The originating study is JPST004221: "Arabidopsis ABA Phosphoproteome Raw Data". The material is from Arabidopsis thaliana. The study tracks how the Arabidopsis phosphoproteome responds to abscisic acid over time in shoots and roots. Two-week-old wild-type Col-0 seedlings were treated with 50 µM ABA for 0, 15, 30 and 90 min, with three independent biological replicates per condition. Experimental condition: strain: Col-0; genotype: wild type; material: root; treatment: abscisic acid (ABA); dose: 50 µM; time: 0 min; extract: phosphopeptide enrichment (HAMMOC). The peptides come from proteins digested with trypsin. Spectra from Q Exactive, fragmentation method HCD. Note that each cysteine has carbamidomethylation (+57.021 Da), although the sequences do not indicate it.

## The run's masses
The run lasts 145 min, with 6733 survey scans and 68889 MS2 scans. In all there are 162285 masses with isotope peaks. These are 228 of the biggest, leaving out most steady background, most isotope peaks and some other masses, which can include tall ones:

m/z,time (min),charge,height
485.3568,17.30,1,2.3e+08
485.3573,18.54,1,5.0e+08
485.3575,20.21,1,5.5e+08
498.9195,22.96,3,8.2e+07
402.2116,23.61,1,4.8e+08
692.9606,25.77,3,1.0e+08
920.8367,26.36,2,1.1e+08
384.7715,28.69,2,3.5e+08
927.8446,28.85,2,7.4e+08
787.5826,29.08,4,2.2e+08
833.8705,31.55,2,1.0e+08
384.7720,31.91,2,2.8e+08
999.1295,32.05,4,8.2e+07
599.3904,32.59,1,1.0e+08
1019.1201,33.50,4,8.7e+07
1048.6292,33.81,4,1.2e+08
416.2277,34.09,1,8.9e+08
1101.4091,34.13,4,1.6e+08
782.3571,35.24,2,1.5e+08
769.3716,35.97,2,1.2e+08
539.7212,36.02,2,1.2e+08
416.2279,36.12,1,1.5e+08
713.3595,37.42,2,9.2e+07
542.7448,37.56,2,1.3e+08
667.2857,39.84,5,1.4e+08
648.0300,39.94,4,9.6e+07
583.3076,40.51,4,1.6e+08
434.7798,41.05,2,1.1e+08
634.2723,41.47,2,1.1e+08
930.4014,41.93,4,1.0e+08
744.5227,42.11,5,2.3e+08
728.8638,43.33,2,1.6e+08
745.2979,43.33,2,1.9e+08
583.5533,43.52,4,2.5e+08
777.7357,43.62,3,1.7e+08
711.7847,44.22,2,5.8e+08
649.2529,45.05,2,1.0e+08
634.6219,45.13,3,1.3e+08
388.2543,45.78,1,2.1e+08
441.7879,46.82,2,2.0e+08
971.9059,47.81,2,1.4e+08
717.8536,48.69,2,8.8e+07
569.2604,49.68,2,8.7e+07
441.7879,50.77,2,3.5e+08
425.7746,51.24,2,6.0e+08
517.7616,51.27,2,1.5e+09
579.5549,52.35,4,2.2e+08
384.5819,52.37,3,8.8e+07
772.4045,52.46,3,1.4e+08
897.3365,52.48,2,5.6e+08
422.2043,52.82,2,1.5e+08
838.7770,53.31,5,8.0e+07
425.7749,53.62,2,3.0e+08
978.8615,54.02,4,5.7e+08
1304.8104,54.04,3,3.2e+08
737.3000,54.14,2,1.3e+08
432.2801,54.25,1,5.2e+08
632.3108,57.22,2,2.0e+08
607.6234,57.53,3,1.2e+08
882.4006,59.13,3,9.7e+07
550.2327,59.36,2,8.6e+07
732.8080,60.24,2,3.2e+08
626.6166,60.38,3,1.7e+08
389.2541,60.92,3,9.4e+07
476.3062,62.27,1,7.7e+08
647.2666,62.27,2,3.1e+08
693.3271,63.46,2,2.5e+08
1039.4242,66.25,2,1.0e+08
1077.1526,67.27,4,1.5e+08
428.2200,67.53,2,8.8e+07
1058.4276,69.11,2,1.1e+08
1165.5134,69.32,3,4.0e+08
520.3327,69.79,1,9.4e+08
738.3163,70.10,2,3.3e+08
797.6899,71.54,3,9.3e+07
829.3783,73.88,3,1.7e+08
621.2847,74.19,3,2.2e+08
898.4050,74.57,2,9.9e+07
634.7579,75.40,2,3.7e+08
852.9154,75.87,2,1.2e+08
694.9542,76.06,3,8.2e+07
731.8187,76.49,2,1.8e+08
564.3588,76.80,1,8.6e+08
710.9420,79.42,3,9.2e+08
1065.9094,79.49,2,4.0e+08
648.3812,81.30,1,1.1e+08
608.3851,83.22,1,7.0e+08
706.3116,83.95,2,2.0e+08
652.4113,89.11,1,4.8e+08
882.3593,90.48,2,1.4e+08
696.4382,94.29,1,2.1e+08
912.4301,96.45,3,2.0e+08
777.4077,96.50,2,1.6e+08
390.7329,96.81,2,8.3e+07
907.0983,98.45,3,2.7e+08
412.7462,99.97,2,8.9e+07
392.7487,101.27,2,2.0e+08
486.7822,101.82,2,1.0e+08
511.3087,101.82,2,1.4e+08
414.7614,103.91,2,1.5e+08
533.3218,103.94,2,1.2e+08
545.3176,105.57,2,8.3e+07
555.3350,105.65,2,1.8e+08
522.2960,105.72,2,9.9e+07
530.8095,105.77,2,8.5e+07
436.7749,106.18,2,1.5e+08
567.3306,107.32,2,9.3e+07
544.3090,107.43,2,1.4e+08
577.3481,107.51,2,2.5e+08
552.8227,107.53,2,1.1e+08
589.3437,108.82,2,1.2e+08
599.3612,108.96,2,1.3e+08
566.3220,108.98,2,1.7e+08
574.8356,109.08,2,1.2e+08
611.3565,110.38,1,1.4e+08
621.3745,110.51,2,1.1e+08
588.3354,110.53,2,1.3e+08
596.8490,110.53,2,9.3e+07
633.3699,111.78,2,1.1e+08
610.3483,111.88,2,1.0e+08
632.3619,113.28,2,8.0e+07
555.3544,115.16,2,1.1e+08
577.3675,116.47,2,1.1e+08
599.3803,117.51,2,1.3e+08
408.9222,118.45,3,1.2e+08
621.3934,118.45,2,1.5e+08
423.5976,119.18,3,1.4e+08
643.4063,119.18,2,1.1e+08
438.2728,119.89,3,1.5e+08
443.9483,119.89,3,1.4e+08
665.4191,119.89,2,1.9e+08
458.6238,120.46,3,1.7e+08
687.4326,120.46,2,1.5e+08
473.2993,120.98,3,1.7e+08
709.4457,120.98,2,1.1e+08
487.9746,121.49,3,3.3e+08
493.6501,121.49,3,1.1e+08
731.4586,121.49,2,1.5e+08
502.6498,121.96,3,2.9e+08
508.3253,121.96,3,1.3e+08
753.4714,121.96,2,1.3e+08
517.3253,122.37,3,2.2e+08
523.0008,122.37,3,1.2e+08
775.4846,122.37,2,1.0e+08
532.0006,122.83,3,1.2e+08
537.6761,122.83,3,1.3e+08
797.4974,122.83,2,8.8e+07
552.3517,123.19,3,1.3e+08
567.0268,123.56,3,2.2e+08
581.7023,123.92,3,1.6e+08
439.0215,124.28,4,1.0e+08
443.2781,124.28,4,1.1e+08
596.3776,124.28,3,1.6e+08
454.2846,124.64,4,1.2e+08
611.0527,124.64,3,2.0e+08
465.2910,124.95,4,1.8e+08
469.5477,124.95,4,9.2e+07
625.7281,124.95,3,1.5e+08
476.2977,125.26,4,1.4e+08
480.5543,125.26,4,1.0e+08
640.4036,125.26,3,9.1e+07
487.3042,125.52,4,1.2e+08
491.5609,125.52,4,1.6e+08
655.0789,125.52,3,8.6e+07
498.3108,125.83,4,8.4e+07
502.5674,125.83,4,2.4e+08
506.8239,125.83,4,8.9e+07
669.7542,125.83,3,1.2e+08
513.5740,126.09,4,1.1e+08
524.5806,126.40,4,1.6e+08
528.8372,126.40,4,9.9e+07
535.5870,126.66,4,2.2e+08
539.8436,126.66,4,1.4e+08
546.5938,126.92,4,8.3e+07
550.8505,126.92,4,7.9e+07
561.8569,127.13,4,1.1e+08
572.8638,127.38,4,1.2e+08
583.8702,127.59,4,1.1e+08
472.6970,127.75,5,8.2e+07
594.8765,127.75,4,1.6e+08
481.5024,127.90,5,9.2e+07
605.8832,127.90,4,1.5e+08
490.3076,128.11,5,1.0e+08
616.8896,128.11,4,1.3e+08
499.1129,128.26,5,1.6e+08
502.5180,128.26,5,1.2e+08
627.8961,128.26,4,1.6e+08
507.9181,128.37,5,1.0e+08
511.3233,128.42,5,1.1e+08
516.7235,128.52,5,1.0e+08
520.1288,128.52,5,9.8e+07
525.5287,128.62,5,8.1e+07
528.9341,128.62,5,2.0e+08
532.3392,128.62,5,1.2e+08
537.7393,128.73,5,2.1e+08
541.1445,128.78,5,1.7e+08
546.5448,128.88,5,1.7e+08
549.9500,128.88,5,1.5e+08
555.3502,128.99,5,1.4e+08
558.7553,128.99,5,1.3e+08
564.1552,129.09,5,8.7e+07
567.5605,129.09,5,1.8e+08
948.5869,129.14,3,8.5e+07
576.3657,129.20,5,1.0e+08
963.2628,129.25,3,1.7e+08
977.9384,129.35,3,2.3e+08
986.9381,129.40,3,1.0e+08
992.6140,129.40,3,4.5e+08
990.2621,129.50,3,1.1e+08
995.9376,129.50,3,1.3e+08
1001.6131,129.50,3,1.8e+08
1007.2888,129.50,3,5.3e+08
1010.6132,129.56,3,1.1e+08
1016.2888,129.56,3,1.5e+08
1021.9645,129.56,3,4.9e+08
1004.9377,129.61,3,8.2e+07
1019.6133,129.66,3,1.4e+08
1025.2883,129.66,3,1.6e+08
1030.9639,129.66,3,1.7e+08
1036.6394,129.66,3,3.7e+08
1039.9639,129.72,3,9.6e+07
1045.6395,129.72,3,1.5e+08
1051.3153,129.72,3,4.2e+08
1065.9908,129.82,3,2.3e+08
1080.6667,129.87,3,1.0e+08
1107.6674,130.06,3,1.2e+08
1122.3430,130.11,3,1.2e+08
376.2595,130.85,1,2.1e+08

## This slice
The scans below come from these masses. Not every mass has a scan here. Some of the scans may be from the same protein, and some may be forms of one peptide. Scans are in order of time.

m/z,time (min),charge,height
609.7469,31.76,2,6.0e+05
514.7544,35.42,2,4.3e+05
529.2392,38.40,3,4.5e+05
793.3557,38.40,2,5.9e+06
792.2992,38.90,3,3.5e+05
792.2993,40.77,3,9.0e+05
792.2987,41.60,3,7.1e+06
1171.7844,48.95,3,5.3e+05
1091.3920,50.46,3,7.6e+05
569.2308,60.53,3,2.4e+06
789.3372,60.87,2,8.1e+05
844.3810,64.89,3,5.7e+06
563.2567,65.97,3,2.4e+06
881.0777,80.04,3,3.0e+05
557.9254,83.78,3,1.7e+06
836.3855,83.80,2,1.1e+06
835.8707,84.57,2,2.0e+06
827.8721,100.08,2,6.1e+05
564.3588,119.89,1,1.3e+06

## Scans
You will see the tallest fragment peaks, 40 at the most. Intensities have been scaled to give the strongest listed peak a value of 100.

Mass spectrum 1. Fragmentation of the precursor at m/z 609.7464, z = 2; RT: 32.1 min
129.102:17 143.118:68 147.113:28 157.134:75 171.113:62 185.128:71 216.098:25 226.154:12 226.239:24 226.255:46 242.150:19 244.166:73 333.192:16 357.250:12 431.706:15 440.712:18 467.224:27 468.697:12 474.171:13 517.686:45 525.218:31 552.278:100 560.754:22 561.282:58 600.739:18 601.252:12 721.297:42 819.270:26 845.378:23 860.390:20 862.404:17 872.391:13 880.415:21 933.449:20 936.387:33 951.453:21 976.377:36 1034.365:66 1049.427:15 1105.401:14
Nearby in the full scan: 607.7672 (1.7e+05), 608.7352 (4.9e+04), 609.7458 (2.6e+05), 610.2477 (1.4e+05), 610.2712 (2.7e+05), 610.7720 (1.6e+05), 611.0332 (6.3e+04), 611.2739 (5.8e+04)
Marked peaks:
- y1 +K, 147.113
- y2 +W, 333.192
- y6, 819.270
- y7++ +Q, 474.171
- y8 +S, 1034.365
- y8++, 517.686
- y9 +A, 1105.401
- b2 +LA, 185.128
- y1-H2O, 129.102
- y6-H3PO4, 721.297
- y8-H3PO4, 936.387
- y8-H3PO4++, 468.697
- a2, 157.134
- a3, 244.166
- precursor-H3PO4++, 560.754
- precursor-H2O++, 600.739
- internal-SQ, 216.098
Likeliest peptide: LASQDS[Phospho]GM[Oxidation]WK (confident)
Source protein: Polyadenylate-binding protein-interacting protein 7 (CID7, O64843)

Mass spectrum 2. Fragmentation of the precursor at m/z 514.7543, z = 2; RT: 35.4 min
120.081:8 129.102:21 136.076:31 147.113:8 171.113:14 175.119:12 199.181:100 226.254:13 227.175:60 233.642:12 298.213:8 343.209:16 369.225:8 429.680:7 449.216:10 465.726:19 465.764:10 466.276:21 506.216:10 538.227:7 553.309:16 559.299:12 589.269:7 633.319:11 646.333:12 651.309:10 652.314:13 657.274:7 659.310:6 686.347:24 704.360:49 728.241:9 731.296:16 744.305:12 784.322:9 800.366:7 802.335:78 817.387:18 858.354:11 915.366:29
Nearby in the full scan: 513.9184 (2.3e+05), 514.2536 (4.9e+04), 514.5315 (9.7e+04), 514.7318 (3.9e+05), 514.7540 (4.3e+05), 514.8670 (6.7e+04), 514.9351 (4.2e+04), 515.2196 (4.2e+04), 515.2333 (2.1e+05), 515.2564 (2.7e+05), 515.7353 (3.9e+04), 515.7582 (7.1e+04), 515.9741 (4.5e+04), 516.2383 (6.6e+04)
Marked peaks:
- y1 +K, 147.113
- y7, 731.296
- y8 +A, 802.335
- b2 +LL, 227.175
- b3 +A, 298.213
- y1-H2O, 129.102
- y7-H3PO4, 633.319
- y8-H3PO4, 704.360
- y8-H2O, 784.322
- a2, 199.181
- precursor-H3PO4++, 465.764
Likeliest peptide: LLASSS[Phospho]SVGK (doubtful); LLASSSS[Phospho]VGK (doubtful); LLASS[Phospho]SSVGK (doubtful); LLAS[Phospho]SSSVGK (doubtful)
Localization is not certain.
Source protein: Polyadenylate-binding protein-interacting protein 7 (CID7, O64843)

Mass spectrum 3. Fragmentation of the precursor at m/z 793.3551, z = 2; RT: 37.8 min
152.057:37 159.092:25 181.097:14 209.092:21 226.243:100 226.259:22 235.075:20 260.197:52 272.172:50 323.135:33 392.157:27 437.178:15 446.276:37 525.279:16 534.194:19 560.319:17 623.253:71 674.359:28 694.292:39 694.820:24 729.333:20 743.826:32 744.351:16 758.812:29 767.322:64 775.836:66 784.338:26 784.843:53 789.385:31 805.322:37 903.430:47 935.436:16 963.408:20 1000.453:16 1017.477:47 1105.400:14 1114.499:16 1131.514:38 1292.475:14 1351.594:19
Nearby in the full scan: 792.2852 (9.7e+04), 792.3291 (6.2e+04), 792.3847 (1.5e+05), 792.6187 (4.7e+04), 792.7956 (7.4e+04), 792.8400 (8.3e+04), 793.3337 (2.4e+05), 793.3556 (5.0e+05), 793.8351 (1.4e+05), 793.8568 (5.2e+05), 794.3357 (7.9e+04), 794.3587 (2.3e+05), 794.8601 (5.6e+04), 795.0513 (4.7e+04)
Marked peaks:
- y2 +LK, 260.197
- y3 +W, 446.276
- y4 +N, 560.319
- y5 +N, 674.359
- y6 +D, 789.385
- y7 +N, 903.430
- y8 +N, 1017.477
- y9 +N, 1131.514
- y8-NH3, 1000.453
- y9-NH3, 1114.499
- b2-H2O, 209.092
- b3-H2O, 323.135
- b4-H2O, 437.178
- precursor-H2O++, 784.338
- precursor-NH3++, 784.843
- Imm-W, 159.092
Likeliest peptide: EPNNNNNDNNWLK (confident)
Source protein: AT-hook motif nuclear-localized protein 4 (AHL4, Q9FHM5)

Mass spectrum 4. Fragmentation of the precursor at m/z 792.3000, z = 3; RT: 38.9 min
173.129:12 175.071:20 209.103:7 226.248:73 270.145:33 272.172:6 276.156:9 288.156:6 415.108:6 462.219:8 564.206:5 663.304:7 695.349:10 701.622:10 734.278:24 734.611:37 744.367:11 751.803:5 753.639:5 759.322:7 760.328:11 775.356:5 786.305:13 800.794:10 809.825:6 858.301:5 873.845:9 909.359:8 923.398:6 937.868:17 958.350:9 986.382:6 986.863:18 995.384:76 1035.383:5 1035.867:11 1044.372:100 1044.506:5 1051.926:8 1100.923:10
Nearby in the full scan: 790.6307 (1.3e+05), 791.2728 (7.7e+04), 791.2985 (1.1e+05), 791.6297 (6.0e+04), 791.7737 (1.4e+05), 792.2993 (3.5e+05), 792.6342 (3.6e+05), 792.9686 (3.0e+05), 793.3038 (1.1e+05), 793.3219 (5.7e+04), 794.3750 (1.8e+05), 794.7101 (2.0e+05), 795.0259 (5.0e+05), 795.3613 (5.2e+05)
Marked peaks:
- y2 +EK, 276.156
- y4 +GE, 462.219
- y13++, 800.794
- y14++ +D, 858.301
- y16++ +AE, 958.350
- y17++ +G, 986.863
- y18++ +D, 1044.372
- y19++ +I, 1100.923
- y19+++, 734.278
- b2 +SS, 175.071
- b3 +I, 288.156
- y13-H3PO4++, 751.803
- y15-H3PO4++, 873.845
- y16-H3PO4++, 909.359
- y17-H3PO4++, 937.868
- y18-H3PO4++, 995.384
- y18-NH3++, 1035.867
- y19-H3PO4++, 1051.926
- b3-H2O, 270.145
- y19+++ iso1, 734.611
Likeliest peptide: SSIDGAEDSYDGRYDS[Phospho]DGEEK (tentative); SSIDGAEDS[Phospho]YDGRYDSDGEEK (tentative)
Localization is not certain.
Source protein: hypothetical protein (AT9943_LOCUS2194, A0A7G2DZG2)

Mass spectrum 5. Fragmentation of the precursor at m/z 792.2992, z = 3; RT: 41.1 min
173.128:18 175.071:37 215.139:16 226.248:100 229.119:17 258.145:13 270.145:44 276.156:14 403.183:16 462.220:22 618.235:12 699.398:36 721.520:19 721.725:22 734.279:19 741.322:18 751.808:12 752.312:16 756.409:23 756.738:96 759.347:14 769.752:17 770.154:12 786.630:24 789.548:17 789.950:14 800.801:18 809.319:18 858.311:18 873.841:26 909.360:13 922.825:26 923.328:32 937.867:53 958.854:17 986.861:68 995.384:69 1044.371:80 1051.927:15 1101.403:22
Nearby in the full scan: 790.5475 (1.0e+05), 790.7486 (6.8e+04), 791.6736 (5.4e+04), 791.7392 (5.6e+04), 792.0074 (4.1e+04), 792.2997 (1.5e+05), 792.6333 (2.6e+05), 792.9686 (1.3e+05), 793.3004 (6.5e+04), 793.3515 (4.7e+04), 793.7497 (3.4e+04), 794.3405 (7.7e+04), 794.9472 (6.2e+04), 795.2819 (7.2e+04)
Marked peaks:
- y2 +EK, 276.156
- y4 +GE, 462.220
- y10++, 618.235
- y13++ +SYD, 800.801
- y14++ +D, 858.311
- y15++ +E, 922.825
- y17++ +GA, 986.861
- y18++ +D, 1044.371
- y19+++ +I, 734.279
- b2 +SS, 175.071
- b4 +ID, 403.183
- y2-H2O, 258.145
- y13-H3PO4++, 751.808
- y14-H3PO4++, 809.319
- y15-H3PO4++, 873.841
- y16-H3PO4++, 909.360
- y17-H3PO4++, 937.867
- y18-H3PO4++, 995.384
- y19-H3PO4++, 1051.927
- b3-H2O, 270.145
- precursor-NH3+++, 786.630
- internal-ID, 229.119
- y13-H3PO4++ iso1, 752.312
- y15++ iso1, 923.328
Likeliest peptide: SSIDGAEDSYDGRYDS[Phospho]DGEEK (fairly confident); SSIDGAEDS[Phospho]YDGRYDSDGEEK (doubtful)
Localization is not certain.
Source protein: hypothetical protein (AT9943_LOCUS2194, A0A7G2DZG2)

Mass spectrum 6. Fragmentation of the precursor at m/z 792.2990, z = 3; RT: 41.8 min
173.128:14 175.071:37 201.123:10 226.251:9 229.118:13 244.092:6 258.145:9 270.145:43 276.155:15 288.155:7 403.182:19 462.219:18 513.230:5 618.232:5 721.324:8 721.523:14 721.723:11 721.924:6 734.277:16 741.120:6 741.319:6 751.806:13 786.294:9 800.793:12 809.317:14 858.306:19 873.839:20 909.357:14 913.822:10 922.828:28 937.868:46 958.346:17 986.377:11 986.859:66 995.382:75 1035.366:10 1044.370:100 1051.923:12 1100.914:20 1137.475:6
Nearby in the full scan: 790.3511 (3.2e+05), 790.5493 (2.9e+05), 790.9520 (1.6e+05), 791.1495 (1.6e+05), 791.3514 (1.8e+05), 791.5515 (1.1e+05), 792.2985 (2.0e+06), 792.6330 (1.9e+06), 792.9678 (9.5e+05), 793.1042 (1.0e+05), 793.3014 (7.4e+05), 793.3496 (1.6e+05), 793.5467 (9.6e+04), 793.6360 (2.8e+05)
Same precursor as scan 5. Shared peaks include scan 5's y4, y10++, y13++, y14++, y15++, y17++, y18++ and y19+++.
Marked peaks:
- y2 +EK, 276.155
- y4 +GE, 462.219
- y10++, 618.232
- y13++ +SYD, 800.793
- y14++ +D, 858.306
- y15++ +E, 922.828
- y16++ +A, 958.346
- y17++ +G, 986.859
- y18++ +D, 1044.370
- y19++ +I, 1100.914
- y19+++, 734.277
- b2 +SS, 175.071
- b3 +I, 288.155
- b4 +D, 403.182
- y2-H2O, 258.145
- y10-H3PO4, 1137.475
- y13-H3PO4++, 751.806
- y14-H3PO4++, 809.317
- y15-H3PO4++, 873.839
- y15-H2O++, 913.822
- y16-H3PO4++, 909.357
- y17-H3PO4++, 937.868
- y18-H3PO4++, 995.382
- y18-H2O++, 1035.366
- y19-H3PO4++, 1051.923
- b3-H2O, 270.145
- b6-H2O, 513.230
- precursor-H2O+++, 786.294
- internal-SI-CO, 173.128
- internal-SI, 201.123
- internal-ID, 229.118
- internal-DGA, 244.092
Likeliest peptide: SSIDGAEDSYDGRYDS[Phospho]DGEEK (fairly confident)
Source protein: hypothetical protein (AT9943_LOCUS2194, A0A7G2DZG2)

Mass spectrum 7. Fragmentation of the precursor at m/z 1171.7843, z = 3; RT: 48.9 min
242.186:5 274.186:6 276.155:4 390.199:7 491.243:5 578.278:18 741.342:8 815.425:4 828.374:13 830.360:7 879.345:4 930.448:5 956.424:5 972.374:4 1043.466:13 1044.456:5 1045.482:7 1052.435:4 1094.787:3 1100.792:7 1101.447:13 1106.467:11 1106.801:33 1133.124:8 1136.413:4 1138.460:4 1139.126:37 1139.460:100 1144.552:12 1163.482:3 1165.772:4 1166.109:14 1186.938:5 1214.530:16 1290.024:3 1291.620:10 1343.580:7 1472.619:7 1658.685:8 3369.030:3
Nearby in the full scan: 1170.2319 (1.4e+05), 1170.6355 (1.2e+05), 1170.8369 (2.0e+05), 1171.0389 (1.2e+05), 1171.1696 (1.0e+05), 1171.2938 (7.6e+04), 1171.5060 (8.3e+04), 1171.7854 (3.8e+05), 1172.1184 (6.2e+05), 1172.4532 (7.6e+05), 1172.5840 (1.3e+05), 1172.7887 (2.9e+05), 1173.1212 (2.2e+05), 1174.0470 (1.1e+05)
Marked peaks:
- y2 +EK, 276.155
- y3 +N, 390.199
- y4 +T, 491.243
- y5 +S, 578.278
- y6 +Y, 741.342
- y7 +S, 828.374
- y8 +Q, 956.424
- y9 +S, 1043.466
- y11 +GN, 1214.530
- y12 +E, 1343.580
- y13 +E, 1472.619
- y15 +GE, 1658.685
- b2 +LK, 242.186
- b7, 815.425
- b8 +D, 930.448
- b9 +D, 1045.482
- b10 +V, 1144.552
- b11 +F, 1291.620
- y20-H3PO4++, 1136.413
- b15-H3PO4++, 879.345
- b17-H3PO4++, 972.374
- b21-H3PO4++, 1186.938
- precursor-H3PO4+++, 1139.126
- precursor-H2O+++, 1165.772
- precursor-NH3+++, 1166.109
- precursor-H3PO4+++ iso1, 1139.460
Likeliest peptide: LKSNEKDDDVFS[Phospho]DS[Phospho]DGEEEGNSQSYSTNEK (confident)
Source protein: Phosphatidylinositol 3,4,5-trisphosphate 3-phosphatase and protein-tyrosine-phosphatase PTEN2B (PTEN2B, Q8H106)

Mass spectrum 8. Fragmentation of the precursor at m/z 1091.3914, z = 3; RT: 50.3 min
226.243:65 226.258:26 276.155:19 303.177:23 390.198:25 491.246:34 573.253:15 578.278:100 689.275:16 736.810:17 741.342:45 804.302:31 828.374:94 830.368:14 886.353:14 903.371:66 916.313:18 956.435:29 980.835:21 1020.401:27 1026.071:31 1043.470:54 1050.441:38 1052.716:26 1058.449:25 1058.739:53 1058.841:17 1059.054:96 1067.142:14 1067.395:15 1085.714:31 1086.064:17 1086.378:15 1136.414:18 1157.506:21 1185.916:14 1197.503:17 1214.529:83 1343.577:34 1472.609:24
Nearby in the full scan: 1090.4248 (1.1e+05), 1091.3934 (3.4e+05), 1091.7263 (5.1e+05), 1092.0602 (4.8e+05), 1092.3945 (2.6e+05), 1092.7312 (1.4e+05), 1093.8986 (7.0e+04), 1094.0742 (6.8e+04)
Compared with scan 7, this peptide measures about 241.18 Da lighter. The peaks in common include scan 7's y5, y6, y7, y8, y9, y11, y12 and y13. Moved by the same mass: that scan's b8 to 689.275 (b6 here), b9 to 804.302 (b7 here), b10 to 903.371 (b8 here), b11 to 1050.441 (b9 here).
Marked peaks:
- y2 +EK, 276.155
- y3 +N, 390.198
- y4 +T, 491.246
- y5 +S, 578.278
- y6 +Y, 741.342
- y7 +S, 828.374
- y8 +Q, 956.435
- y9 +S, 1043.470
- y10 +N, 1157.506
- y11 +G, 1214.529
- y12 +E, 1343.577
- y13 +E, 1472.609
- y13++, 736.810
- b6, 689.275
- b7 +D, 804.302
- b8 +V, 903.371
- b9 +F, 1050.441
- y11-NH3, 1197.503
- y20-H3PO4++, 1136.414
- b16-H3PO4++, 916.313
- b17-H3PO4++, 980.835
- precursor-H3PO4+++, 1058.739
- precursor-NH3+++, 1085.714
Likeliest peptide: SNEKDDDVFS[Phospho]DS[Phospho]DGEEEGNSQSYSTNEK (confident)
Source protein: Phosphatidylinositol 3,4,5-trisphosphate 3-phosphatase and protein-tyrosine-phosphatase PTEN2B (PTEN2B, Q8H106)

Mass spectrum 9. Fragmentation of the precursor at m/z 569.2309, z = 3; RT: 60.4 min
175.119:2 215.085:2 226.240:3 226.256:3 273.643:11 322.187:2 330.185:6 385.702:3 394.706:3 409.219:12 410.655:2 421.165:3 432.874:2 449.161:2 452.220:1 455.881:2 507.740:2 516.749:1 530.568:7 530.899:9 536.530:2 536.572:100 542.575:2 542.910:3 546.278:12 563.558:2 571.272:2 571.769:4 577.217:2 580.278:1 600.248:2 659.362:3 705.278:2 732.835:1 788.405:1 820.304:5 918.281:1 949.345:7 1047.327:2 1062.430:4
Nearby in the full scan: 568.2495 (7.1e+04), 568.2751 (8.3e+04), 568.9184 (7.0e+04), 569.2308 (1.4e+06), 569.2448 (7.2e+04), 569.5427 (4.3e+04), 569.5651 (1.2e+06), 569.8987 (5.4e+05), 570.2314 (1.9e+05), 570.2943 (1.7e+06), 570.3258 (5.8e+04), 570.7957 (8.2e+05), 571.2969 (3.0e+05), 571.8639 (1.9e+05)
Marked peaks:
- y6, 820.304
- y6++, 410.655
- y7 +E, 949.345
- y8 +L, 1062.430
- precursor-H3PO4+++, 536.572
- precursor-NH3+++, 563.558
Likeliest peptide: READDGLEKLDS[Phospho]PT[Phospho] (doubtful)
Source protein: Domain X domain-containing protein (C24_LOCUS2953, A0A5S9WD67), if the peptide is right

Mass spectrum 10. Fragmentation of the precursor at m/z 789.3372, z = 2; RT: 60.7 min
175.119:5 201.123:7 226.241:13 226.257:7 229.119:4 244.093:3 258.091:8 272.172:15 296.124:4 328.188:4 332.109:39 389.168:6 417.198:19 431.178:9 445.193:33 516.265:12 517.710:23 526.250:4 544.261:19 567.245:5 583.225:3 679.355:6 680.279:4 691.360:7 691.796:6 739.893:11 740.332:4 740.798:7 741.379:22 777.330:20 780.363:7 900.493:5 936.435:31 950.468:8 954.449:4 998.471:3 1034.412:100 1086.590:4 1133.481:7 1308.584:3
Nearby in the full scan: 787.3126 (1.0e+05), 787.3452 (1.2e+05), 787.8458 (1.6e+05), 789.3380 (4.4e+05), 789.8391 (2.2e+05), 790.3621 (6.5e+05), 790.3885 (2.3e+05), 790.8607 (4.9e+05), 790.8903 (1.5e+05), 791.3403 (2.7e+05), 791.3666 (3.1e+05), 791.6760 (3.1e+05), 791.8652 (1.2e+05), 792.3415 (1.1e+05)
Marked peaks:
- y1 +R, 175.119
- y2 +P, 272.172
- y5 +GSS[Phospho], 583.225
- y6 +P, 680.279
- y7 +P, 777.330
- y7++, 389.168
- y9 +PC, 1034.412
- y9++, 517.710
- y10 +V, 1133.481
- y10++, 567.245
- b3 +TDD, 332.109
- b4 +I, 445.193
- b5 +V, 544.261
- y7-H3PO4, 679.355
- y9-H3PO4, 936.435
- b5-H2O, 526.250
- a4, 417.198
- a5, 516.265
- internal-DI-CO, 201.123
- internal-DI, 229.119
- internal-PC, 258.091
- internal-DIV, 328.188
Likeliest peptide: TDDIVPCPPGSS[Phospho]PR (fairly confident); TDDIVPCPPGS[Phospho]SPR (doubtful)
Localization is not certain.
Source protein: Phosphatidylinositol 3,4,5-trisphosphate 3-phosphatase and protein-tyrosine-phosphatase PTEN2B (PTEN2B, Q8H106)

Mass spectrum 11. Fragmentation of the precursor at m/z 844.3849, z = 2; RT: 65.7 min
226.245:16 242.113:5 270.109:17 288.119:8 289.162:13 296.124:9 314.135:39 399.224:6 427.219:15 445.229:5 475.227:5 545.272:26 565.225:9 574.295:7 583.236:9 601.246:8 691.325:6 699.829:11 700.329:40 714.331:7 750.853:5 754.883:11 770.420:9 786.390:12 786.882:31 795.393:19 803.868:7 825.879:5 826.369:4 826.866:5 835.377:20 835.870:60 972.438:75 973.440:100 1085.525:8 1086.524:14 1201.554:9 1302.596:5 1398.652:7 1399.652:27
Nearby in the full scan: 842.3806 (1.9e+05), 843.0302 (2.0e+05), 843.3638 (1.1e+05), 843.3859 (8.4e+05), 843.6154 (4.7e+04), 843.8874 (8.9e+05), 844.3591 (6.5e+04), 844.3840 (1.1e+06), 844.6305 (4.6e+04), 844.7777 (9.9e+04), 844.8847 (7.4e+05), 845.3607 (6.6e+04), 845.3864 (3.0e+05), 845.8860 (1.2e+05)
Marked peaks:
- y4, 545.272
- y6 +PK, 770.420
- precursor-H3PO4++, 795.393
- precursor-H2O++, 835.377
- precursor-NH3++, 835.870
Likeliest peptide: QSFM[Oxidation]QLS[Phospho]PKPWDK (tentative); QS[Phospho]FM[Oxidation]QLSPKPWDK (doubtful)
Localization is not certain.
Source protein: Polyadenylate-binding protein-interacting protein 7 (CID7, O64843), if the peptide is right

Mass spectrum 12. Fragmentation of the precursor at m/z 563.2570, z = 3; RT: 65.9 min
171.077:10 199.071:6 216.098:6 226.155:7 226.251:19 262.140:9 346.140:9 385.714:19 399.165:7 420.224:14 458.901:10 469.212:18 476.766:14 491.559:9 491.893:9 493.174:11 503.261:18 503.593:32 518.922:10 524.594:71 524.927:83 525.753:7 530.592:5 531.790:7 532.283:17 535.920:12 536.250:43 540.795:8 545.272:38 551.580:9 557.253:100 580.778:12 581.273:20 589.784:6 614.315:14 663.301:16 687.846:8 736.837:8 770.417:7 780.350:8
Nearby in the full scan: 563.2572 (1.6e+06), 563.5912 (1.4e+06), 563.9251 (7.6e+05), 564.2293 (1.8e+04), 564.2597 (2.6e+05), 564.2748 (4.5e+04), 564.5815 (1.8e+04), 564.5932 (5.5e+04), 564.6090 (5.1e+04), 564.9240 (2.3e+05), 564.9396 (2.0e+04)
Marked peaks:
- y2 +DK, 262.140
- y4 +PW, 545.272
- y6 +PK, 770.417
- y6++, 385.714
- y7++ +S[Phospho], 469.212
- y8++ +L, 525.753
- y9++ +Q, 589.784
- y10++ +M[Oxidation], 663.301
- y11++ +F, 736.837
- y11+++, 491.559
- y12++ +S, 780.350
- b2 +QS, 216.098
- y7-H3PO4++, 420.224
- y8-H3PO4++, 476.766
- y9-H3PO4++, 540.795
- y9-H2O++, 580.778
- y9-NH3++, 581.273
- y10-H3PO4++, 614.315
- y11-H3PO4++, 687.846
- b2-NH3, 199.071
- b3-NH3, 346.140
- b4-NH3, 493.174
- precursor-H3PO4+++, 530.592
- precursor-H2O+++, 557.253
- internal-PK, 226.155
- internal-PWD, 399.165
- internal-FM[Oxidation]QL, 536.250
- y11+++ iso1, 491.893
Likeliest peptide: QSFM[Oxidation]QLS[Phospho]PKPWDK (confident)
Source protein: Polyadenylate-binding protein-interacting protein 7 (CID7, O64843)

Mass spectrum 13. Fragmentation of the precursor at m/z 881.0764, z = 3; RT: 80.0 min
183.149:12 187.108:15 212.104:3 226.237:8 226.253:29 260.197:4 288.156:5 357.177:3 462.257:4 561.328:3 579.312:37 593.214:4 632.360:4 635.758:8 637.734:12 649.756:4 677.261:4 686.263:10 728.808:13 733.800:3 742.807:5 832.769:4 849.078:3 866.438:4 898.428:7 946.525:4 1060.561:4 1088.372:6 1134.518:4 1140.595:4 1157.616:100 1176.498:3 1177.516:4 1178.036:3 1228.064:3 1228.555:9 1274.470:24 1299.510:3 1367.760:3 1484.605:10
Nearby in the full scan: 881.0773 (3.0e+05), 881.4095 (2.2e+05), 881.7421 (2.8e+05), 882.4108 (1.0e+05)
Marked peaks:
- y2 +IK, 260.197
- y4 +SD, 462.257
- y5 +V, 561.328
- y6 +A, 632.360
- y9 +NSL, 946.525
- y10 +N, 1060.561
- y11 +P, 1157.616
- y11++, 579.312
- y13 +PI, 1367.760
- y23++, 1228.064
- b2 +SV, 187.108
- b3 +T, 288.156
- b12, 1274.470
- b12++, 637.734
- b13++ +P, 686.263
- b14 +I, 1484.605
- b14++, 742.807
- y11-NH3, 1140.595
- b4-H3PO4, 357.177
- b12-H3PO4, 1176.498
- b13-H2O++, 677.261
- b14-H2O++, 733.800
- internal-NP, 212.104
- y23++ iso1, 1228.555
Likeliest peptide: SVTS[Phospho]SSSSGHYNPIPNNSLAVSDIK (doubtful); SVTSSS[Phospho]SSGHYNPIPNNSLAVSDIK (doubtful); SVTSSSS[Phospho]SGHYNPIPNNSLAVSDIK (doubtful); SVTSS[Phospho]SSSGHYNPIPNNSLAVSDIK (doubtful)
Localization is not certain.
Source protein: Phosphatidylinositol 3,4,5-trisphosphate 3-phosphatase and protein-tyrosine-phosphatase PTEN2B (PTEN2B, Q8H106), if the peptide is right

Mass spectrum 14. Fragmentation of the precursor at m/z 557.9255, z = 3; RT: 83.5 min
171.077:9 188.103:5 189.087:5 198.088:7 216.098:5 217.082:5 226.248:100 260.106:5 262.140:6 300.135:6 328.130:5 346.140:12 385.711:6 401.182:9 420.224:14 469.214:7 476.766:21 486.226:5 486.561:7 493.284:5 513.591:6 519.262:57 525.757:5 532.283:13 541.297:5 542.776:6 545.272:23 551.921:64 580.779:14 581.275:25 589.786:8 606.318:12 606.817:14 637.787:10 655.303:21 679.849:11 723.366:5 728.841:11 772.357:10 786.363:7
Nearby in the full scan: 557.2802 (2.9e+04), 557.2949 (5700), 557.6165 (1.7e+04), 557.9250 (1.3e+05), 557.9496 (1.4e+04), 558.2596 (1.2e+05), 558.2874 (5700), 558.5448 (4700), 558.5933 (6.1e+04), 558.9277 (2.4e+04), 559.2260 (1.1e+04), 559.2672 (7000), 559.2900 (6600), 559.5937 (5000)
Against scan 12, this peptide measures about 15.99 Da lighter. Shared peaks include scan 12's b2, y2, y4, y6++, y7++, y8++ and y9++. Moved by the same mass, divided by the ion's charge: that scan's y10++ to 655.303, y11++ to 728.841, y11+++ to 486.226, y12++ to 772.357.
Marked peaks:
- y2 +DK, 262.140
- y4 +PW, 545.272
- y6++ +PK, 385.711
- y7++ +S[Phospho], 469.214
- y8++ +L, 525.757
- y9++ +Q, 589.786
- y10++ +M, 655.303
- y11++ +F, 728.841
- y11+++, 486.226
- y12++ +S, 772.357
- b2 +QS, 216.098
- y7-H3PO4++, 420.224
- y8-H3PO4++, 476.766
- y9-H2O++, 580.779
- y9-NH3++, 581.275
- y10-H3PO4++, 606.318
- y11-H3PO4++, 679.849
- y12-H3PO4++, 723.366
- b2-H2O, 198.088
- b3-NH3, 346.140
- a2, 188.103
- precursor-H2O+++, 551.921
- internal-MQ, 260.106
- y11+++ iso1, 486.561
- y10-H3PO4++ iso1, 606.817
Likeliest peptide: QSFMQLS[Phospho]PKPWDK (confident)
Source protein: Polyadenylate-binding protein-interacting protein 7 (CID7, O64843)

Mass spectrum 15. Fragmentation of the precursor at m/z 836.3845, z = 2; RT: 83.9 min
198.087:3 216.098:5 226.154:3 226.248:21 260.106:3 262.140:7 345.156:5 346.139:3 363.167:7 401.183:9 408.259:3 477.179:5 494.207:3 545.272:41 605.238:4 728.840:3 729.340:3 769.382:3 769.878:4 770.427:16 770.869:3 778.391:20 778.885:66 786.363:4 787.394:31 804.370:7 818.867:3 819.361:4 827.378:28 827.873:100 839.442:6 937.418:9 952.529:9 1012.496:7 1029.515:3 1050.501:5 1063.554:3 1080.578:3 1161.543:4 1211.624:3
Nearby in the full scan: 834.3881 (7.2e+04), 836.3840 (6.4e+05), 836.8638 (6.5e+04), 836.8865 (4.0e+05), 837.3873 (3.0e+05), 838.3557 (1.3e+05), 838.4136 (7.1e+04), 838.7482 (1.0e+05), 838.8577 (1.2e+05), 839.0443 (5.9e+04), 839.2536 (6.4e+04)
Same neutral mass as scan 14, in a different charge state and at about the same time. The peaks in common include that scan's b2, y2, y4 and y11++.
Marked peaks:
- y2 +DK, 262.140
- y4 +PW, 545.272
- y6 +PK, 770.427
- y7 +S[Phospho], 937.418
- y8 +L, 1050.501
- y11++ +FMQ, 728.840
- b2 +QS, 216.098
- b3 +F, 363.167
- b4 +M, 494.207
- y7-H3PO4, 839.442
- y8-H3PO4, 952.529
- y9-H3PO4, 1080.578
- y9-NH3, 1161.543
- y10-H3PO4, 1211.624
- b2-H2O, 198.087
- b3-H2O, 345.156
- b3-NH3, 346.139
- b4-NH3, 477.179
- b5-NH3, 605.238
- b7-H3PO4, 804.370
- b9-H3PO4, 1029.515
- precursor-H3PO4++, 787.394
- precursor-H2O++, 827.378
- precursor-NH3++, 827.873
- internal-PK, 226.154
- internal-MQ, 260.106
- y11++ iso1, 729.340
Likeliest peptide: QSFMQLS[Phospho]PKPWDK (confident)
Source protein: Polyadenylate-binding protein-interacting protein 7 (CID7, O64843)

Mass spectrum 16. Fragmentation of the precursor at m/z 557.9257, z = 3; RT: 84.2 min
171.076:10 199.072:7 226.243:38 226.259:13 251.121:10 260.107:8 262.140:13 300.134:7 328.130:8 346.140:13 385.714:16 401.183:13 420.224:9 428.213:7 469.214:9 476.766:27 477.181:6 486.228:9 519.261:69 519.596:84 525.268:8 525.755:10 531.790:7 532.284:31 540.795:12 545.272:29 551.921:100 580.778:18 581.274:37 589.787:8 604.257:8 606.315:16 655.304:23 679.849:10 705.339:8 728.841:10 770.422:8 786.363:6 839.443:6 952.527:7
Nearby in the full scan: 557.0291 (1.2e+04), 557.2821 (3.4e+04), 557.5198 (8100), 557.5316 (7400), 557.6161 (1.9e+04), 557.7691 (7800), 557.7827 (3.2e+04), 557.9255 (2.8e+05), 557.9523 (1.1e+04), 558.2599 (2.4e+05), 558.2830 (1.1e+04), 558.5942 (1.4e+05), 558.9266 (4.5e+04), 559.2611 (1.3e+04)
Same precursor as scan 14. Shared peaks include scan 14's y4, y6++, y7++, y8++, y9++, y10++, y11++ and y11+++.
Marked peaks:
- y2 +DK, 262.140
- y4 +PW, 545.272
- y6 +PK, 770.422
- y6++, 385.714
- y7++ +S[Phospho], 469.214
- y8++ +L, 525.755
- y9++ +Q, 589.787
- y10++ +M, 655.304
- y11++ +F, 728.841
- y11+++, 486.228
- y7-H3PO4, 839.443
- y7-H3PO4++, 420.224
- y8-H3PO4, 952.527
- y8-H3PO4++, 476.766
- y9-H3PO4++, 540.795
- y9-H2O++, 580.778
- y9-NH3++, 581.274
- y10-H3PO4++, 606.315
- y11-H3PO4++, 679.849
- b2-NH3, 199.072
- b3-NH3, 346.140
- b4-NH3, 477.181
- b5-H2O, 604.257
- precursor-H3PO4+++, 525.268
- precursor-H2O+++, 551.921
- internal-MQ, 260.107
Likeliest peptide: QSFMQLS[Phospho]PKPWDK (confident)
Source protein: Polyadenylate-binding protein-interacting protein 7 (CID7, O64843)

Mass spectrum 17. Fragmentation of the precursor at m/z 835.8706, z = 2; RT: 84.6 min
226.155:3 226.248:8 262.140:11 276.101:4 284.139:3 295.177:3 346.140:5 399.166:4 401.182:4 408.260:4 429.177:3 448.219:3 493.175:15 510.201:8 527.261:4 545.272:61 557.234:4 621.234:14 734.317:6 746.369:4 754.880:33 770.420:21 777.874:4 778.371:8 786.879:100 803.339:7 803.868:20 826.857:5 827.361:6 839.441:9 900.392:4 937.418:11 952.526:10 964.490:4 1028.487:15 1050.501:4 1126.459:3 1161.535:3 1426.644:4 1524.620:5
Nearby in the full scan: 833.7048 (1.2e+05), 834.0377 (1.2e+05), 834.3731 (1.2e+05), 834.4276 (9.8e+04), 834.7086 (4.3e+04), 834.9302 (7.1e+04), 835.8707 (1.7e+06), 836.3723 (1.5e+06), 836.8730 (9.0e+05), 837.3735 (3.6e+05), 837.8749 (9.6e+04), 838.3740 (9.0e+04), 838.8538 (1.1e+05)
Against scan 12, the neutral mass is about 17.02 Da lighter. The peaks in common include scan 12's y2, y4 and y6.
Marked peaks:
- y2 +DK, 262.140
- y3 +W, 448.219
- y4 +P, 545.272
- y6 +PK, 770.420
- y7 +S[Phospho], 937.418
- y8 +L, 1050.501
- b3 +[Gln->pyro-Glu]-QSF, 346.140
- b4 +M[Oxidation], 493.175
- b5 +Q, 621.234
- b6 +L, 734.317
- b9 +S[Phospho]PK, 1126.459
- b12 +PWD, 1524.620
- y4-H2O, 527.261
- y7-H3PO4, 839.441
- y8-H3PO4, 952.526
- y9-NH3, 1161.535
- b4-CH4SO, 429.177
- b5-CH4SO, 557.234
- b7-H3PO4, 803.339
- b8-H3PO4, 900.392
- b9-H3PO4, 1028.487
- b12-H3PO4, 1426.644
- precursor-H3PO4++, 786.879
- precursor-CH4SO++, 803.868
- precursor-H2O++, 826.857
- precursor-NH3++, 827.361
- internal-PK, 226.155
- internal-M[Oxidation]Q, 276.101
- internal-PW, 284.139
- internal-PWD, 399.166
- internal-SFM[Oxidation]Q, 510.201
Likeliest peptide: [Gln->pyro-Glu]-QSFM[Oxidation]QLS[Phospho]PKPWDK (confident)
Source protein: Polyadenylate-binding protein-interacting protein 7 (CID7, O64843)

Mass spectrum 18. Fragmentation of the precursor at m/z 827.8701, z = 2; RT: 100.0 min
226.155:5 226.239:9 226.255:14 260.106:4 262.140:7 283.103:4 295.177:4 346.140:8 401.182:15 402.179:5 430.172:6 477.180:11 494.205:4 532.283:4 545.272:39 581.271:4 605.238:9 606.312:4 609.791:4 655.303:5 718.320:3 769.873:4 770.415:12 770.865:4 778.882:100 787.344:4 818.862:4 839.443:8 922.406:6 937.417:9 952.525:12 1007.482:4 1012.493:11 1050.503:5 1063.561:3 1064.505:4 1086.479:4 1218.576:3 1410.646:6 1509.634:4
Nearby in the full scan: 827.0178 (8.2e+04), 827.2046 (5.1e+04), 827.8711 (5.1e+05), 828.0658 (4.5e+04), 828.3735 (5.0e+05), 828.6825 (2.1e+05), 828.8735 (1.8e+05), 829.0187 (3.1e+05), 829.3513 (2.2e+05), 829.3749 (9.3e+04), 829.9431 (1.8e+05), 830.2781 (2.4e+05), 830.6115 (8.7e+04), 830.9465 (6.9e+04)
Relative to scan 17, this peptide measures about 16.00 Da lighter. Shared peaks include that scan's b3, y2, y4, y6, y7 and y8. Shifted by that mass: that scan's b4 to 477.180, b5 to 605.238, b6 to 718.320.
Marked peaks:
- y2 +DK, 262.140
- y4 +PW, 545.272
- y6 +PK, 770.415
- y7 +S[Phospho], 937.417
- y8 +L, 1050.503
- y10++ +MQ, 655.303
- b3 +[Gln->pyro-Glu]-QSF, 346.140
- b4 +M, 477.180
- b5 +Q, 605.238
- b6 +L, 718.320
- y7-H3PO4, 839.443
- y8-H3PO4, 952.525
- y9-NH3++, 581.271
- y10-H3PO4++, 606.312
- b7-H3PO4, 787.344
- b9-H3PO4, 1012.493
- b12-H3PO4, 1410.646
- precursor-H3PO4++, 778.882
- precursor-H2O++, 818.862
- internal-PK, 226.155
- internal-MQ, 260.106
- internal-SFMQ, 494.205
Likeliest peptide: [Gln->pyro-Glu]-QSFMQLS[Phospho]PKPWDK (confident)
Source protein: Polyadenylate-binding protein-interacting protein 7 (CID7, O64843)

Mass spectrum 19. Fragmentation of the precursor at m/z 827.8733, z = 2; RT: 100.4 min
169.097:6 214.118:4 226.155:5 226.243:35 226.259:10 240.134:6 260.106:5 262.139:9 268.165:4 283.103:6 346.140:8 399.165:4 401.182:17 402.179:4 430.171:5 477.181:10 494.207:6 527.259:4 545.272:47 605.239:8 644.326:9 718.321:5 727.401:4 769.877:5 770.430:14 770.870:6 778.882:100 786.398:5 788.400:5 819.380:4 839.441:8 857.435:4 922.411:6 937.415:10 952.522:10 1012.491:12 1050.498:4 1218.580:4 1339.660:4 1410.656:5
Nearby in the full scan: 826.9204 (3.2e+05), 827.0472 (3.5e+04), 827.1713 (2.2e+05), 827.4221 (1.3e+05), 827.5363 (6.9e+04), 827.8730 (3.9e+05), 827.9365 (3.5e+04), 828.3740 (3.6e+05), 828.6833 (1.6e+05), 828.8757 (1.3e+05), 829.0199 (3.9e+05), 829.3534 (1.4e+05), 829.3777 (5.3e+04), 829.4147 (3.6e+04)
Same precursor as scan 18 and at about the same time. The peaks in common include that scan's b3, b4, b5, b6, y2, y4, y7 and y8.
Marked peaks:
- y2 +DK, 262.139
- y4 +PW, 545.272
- y7 +S[Phospho]PK, 937.415
- y8 +L, 1050.498
- b3 +[Gln->pyro-Glu]-QSF, 346.140
- b4 +M, 477.181
- b5 +Q, 605.239
- b6 +L, 718.321
- y4-H2O, 527.259
- y7-H3PO4, 839.441
- y8-H3PO4, 952.522
- b9-H3PO4, 1012.491
- b12-H3PO4, 1410.656
- precursor-H3PO4++, 778.882
- internal-PK, 226.155
- internal-MQ, 260.106
- internal-PWD, 399.165
- internal-SFMQ, 494.207
Likeliest peptide: [Gln->pyro-Glu]-QSFMQLS[Phospho]PKPWDK (confident)
Source protein: Polyadenylate-binding protein-interacting protein 7 (CID7, O64843)

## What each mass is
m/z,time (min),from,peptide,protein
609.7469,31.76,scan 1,LASQDS[Phospho]GM[Oxidation]WK,CID7
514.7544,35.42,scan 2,LLASSS[Phospho]SVGK (site uncertain),CID7
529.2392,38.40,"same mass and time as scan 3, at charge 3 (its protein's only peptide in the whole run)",EPNNNNNDNNWLK,AHL4 (rests on one peptide)
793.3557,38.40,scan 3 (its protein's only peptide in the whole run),EPNNNNNDNNWLK,AHL4 (rests on one peptide)
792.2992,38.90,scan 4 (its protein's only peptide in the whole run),SSIDGAEDSYDGRYDS[Phospho]DGEEK (site uncertain),hypothetical protein (A0A7G2DZG2) (rests on one peptide)
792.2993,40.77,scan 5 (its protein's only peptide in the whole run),SSIDGAEDSYDGRYDS[Phospho]DGEEK (site uncertain),hypothetical protein (A0A7G2DZG2) (rests on one peptide)
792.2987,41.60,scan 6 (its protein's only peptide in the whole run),SSIDGAEDSYDGRYDS[Phospho]DGEEK,hypothetical protein (A0A7G2DZG2) (rests on one peptide)
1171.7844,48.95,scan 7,LKSNEKDDDVFS[Phospho]DS[Phospho]DGEEEGNSQSYSTNEK,PTEN2B
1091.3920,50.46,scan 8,SNEKDDDVFS[Phospho]DS[Phospho]DGEEEGNSQSYSTNEK,PTEN2B
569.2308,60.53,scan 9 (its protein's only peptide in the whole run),READDGLEKLDS[Phospho]PT[Phospho] (only a guess),"Domain X domain-containing protein (A0A5S9WD67), if the peptide is right (rests on one peptide)"
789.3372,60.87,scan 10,TDDIVPCPPGSS[Phospho]PR (site uncertain),PTEN2B
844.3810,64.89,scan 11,QSFM[Oxidation]QLS[Phospho]PKPWDK (uncertain),"CID7, if the peptide is right"
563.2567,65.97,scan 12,QSFM[Oxidation]QLS[Phospho]PKPWDK,CID7
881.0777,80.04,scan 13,SVTS[Phospho]SSSSGHYNPIPNNSLAVSDIK (only a guess),"PTEN2B, if the peptide is right"
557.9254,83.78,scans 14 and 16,QSFMQLS[Phospho]PKPWDK,CID7
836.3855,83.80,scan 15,QSFMQLS[Phospho]PKPWDK,CID7
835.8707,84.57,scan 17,[Gln->pyro-Glu]-QSFM[Oxidation]QLS[Phospho]PKPWDK,CID7
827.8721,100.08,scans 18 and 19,[Gln->pyro-Glu]-QSFMQLS[Phospho]PKPWDK,CID7
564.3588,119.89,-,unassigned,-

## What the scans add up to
- Scans 1, 2, 12, 14, 15, 16, 17, 18 and 19: 3 peptides of Polyadenylate-binding protein-interacting protein 7 (CID7, O64843). These scans cover residues 49-58, 166-178 and 343-352 of its 567 residues. Scan 11 may belong here too.
- Scans 7, 8 and 10: 3 peptides of Phosphatidylinositol 3,4,5-trisphosphate 3-phosphatase and protein-tyrosine-phosphatase PTEN2B (PTEN2B, Q8H106). These scans cover residues 76-89 and 530-559 of its 632 residues. Scan 13 may belong here too.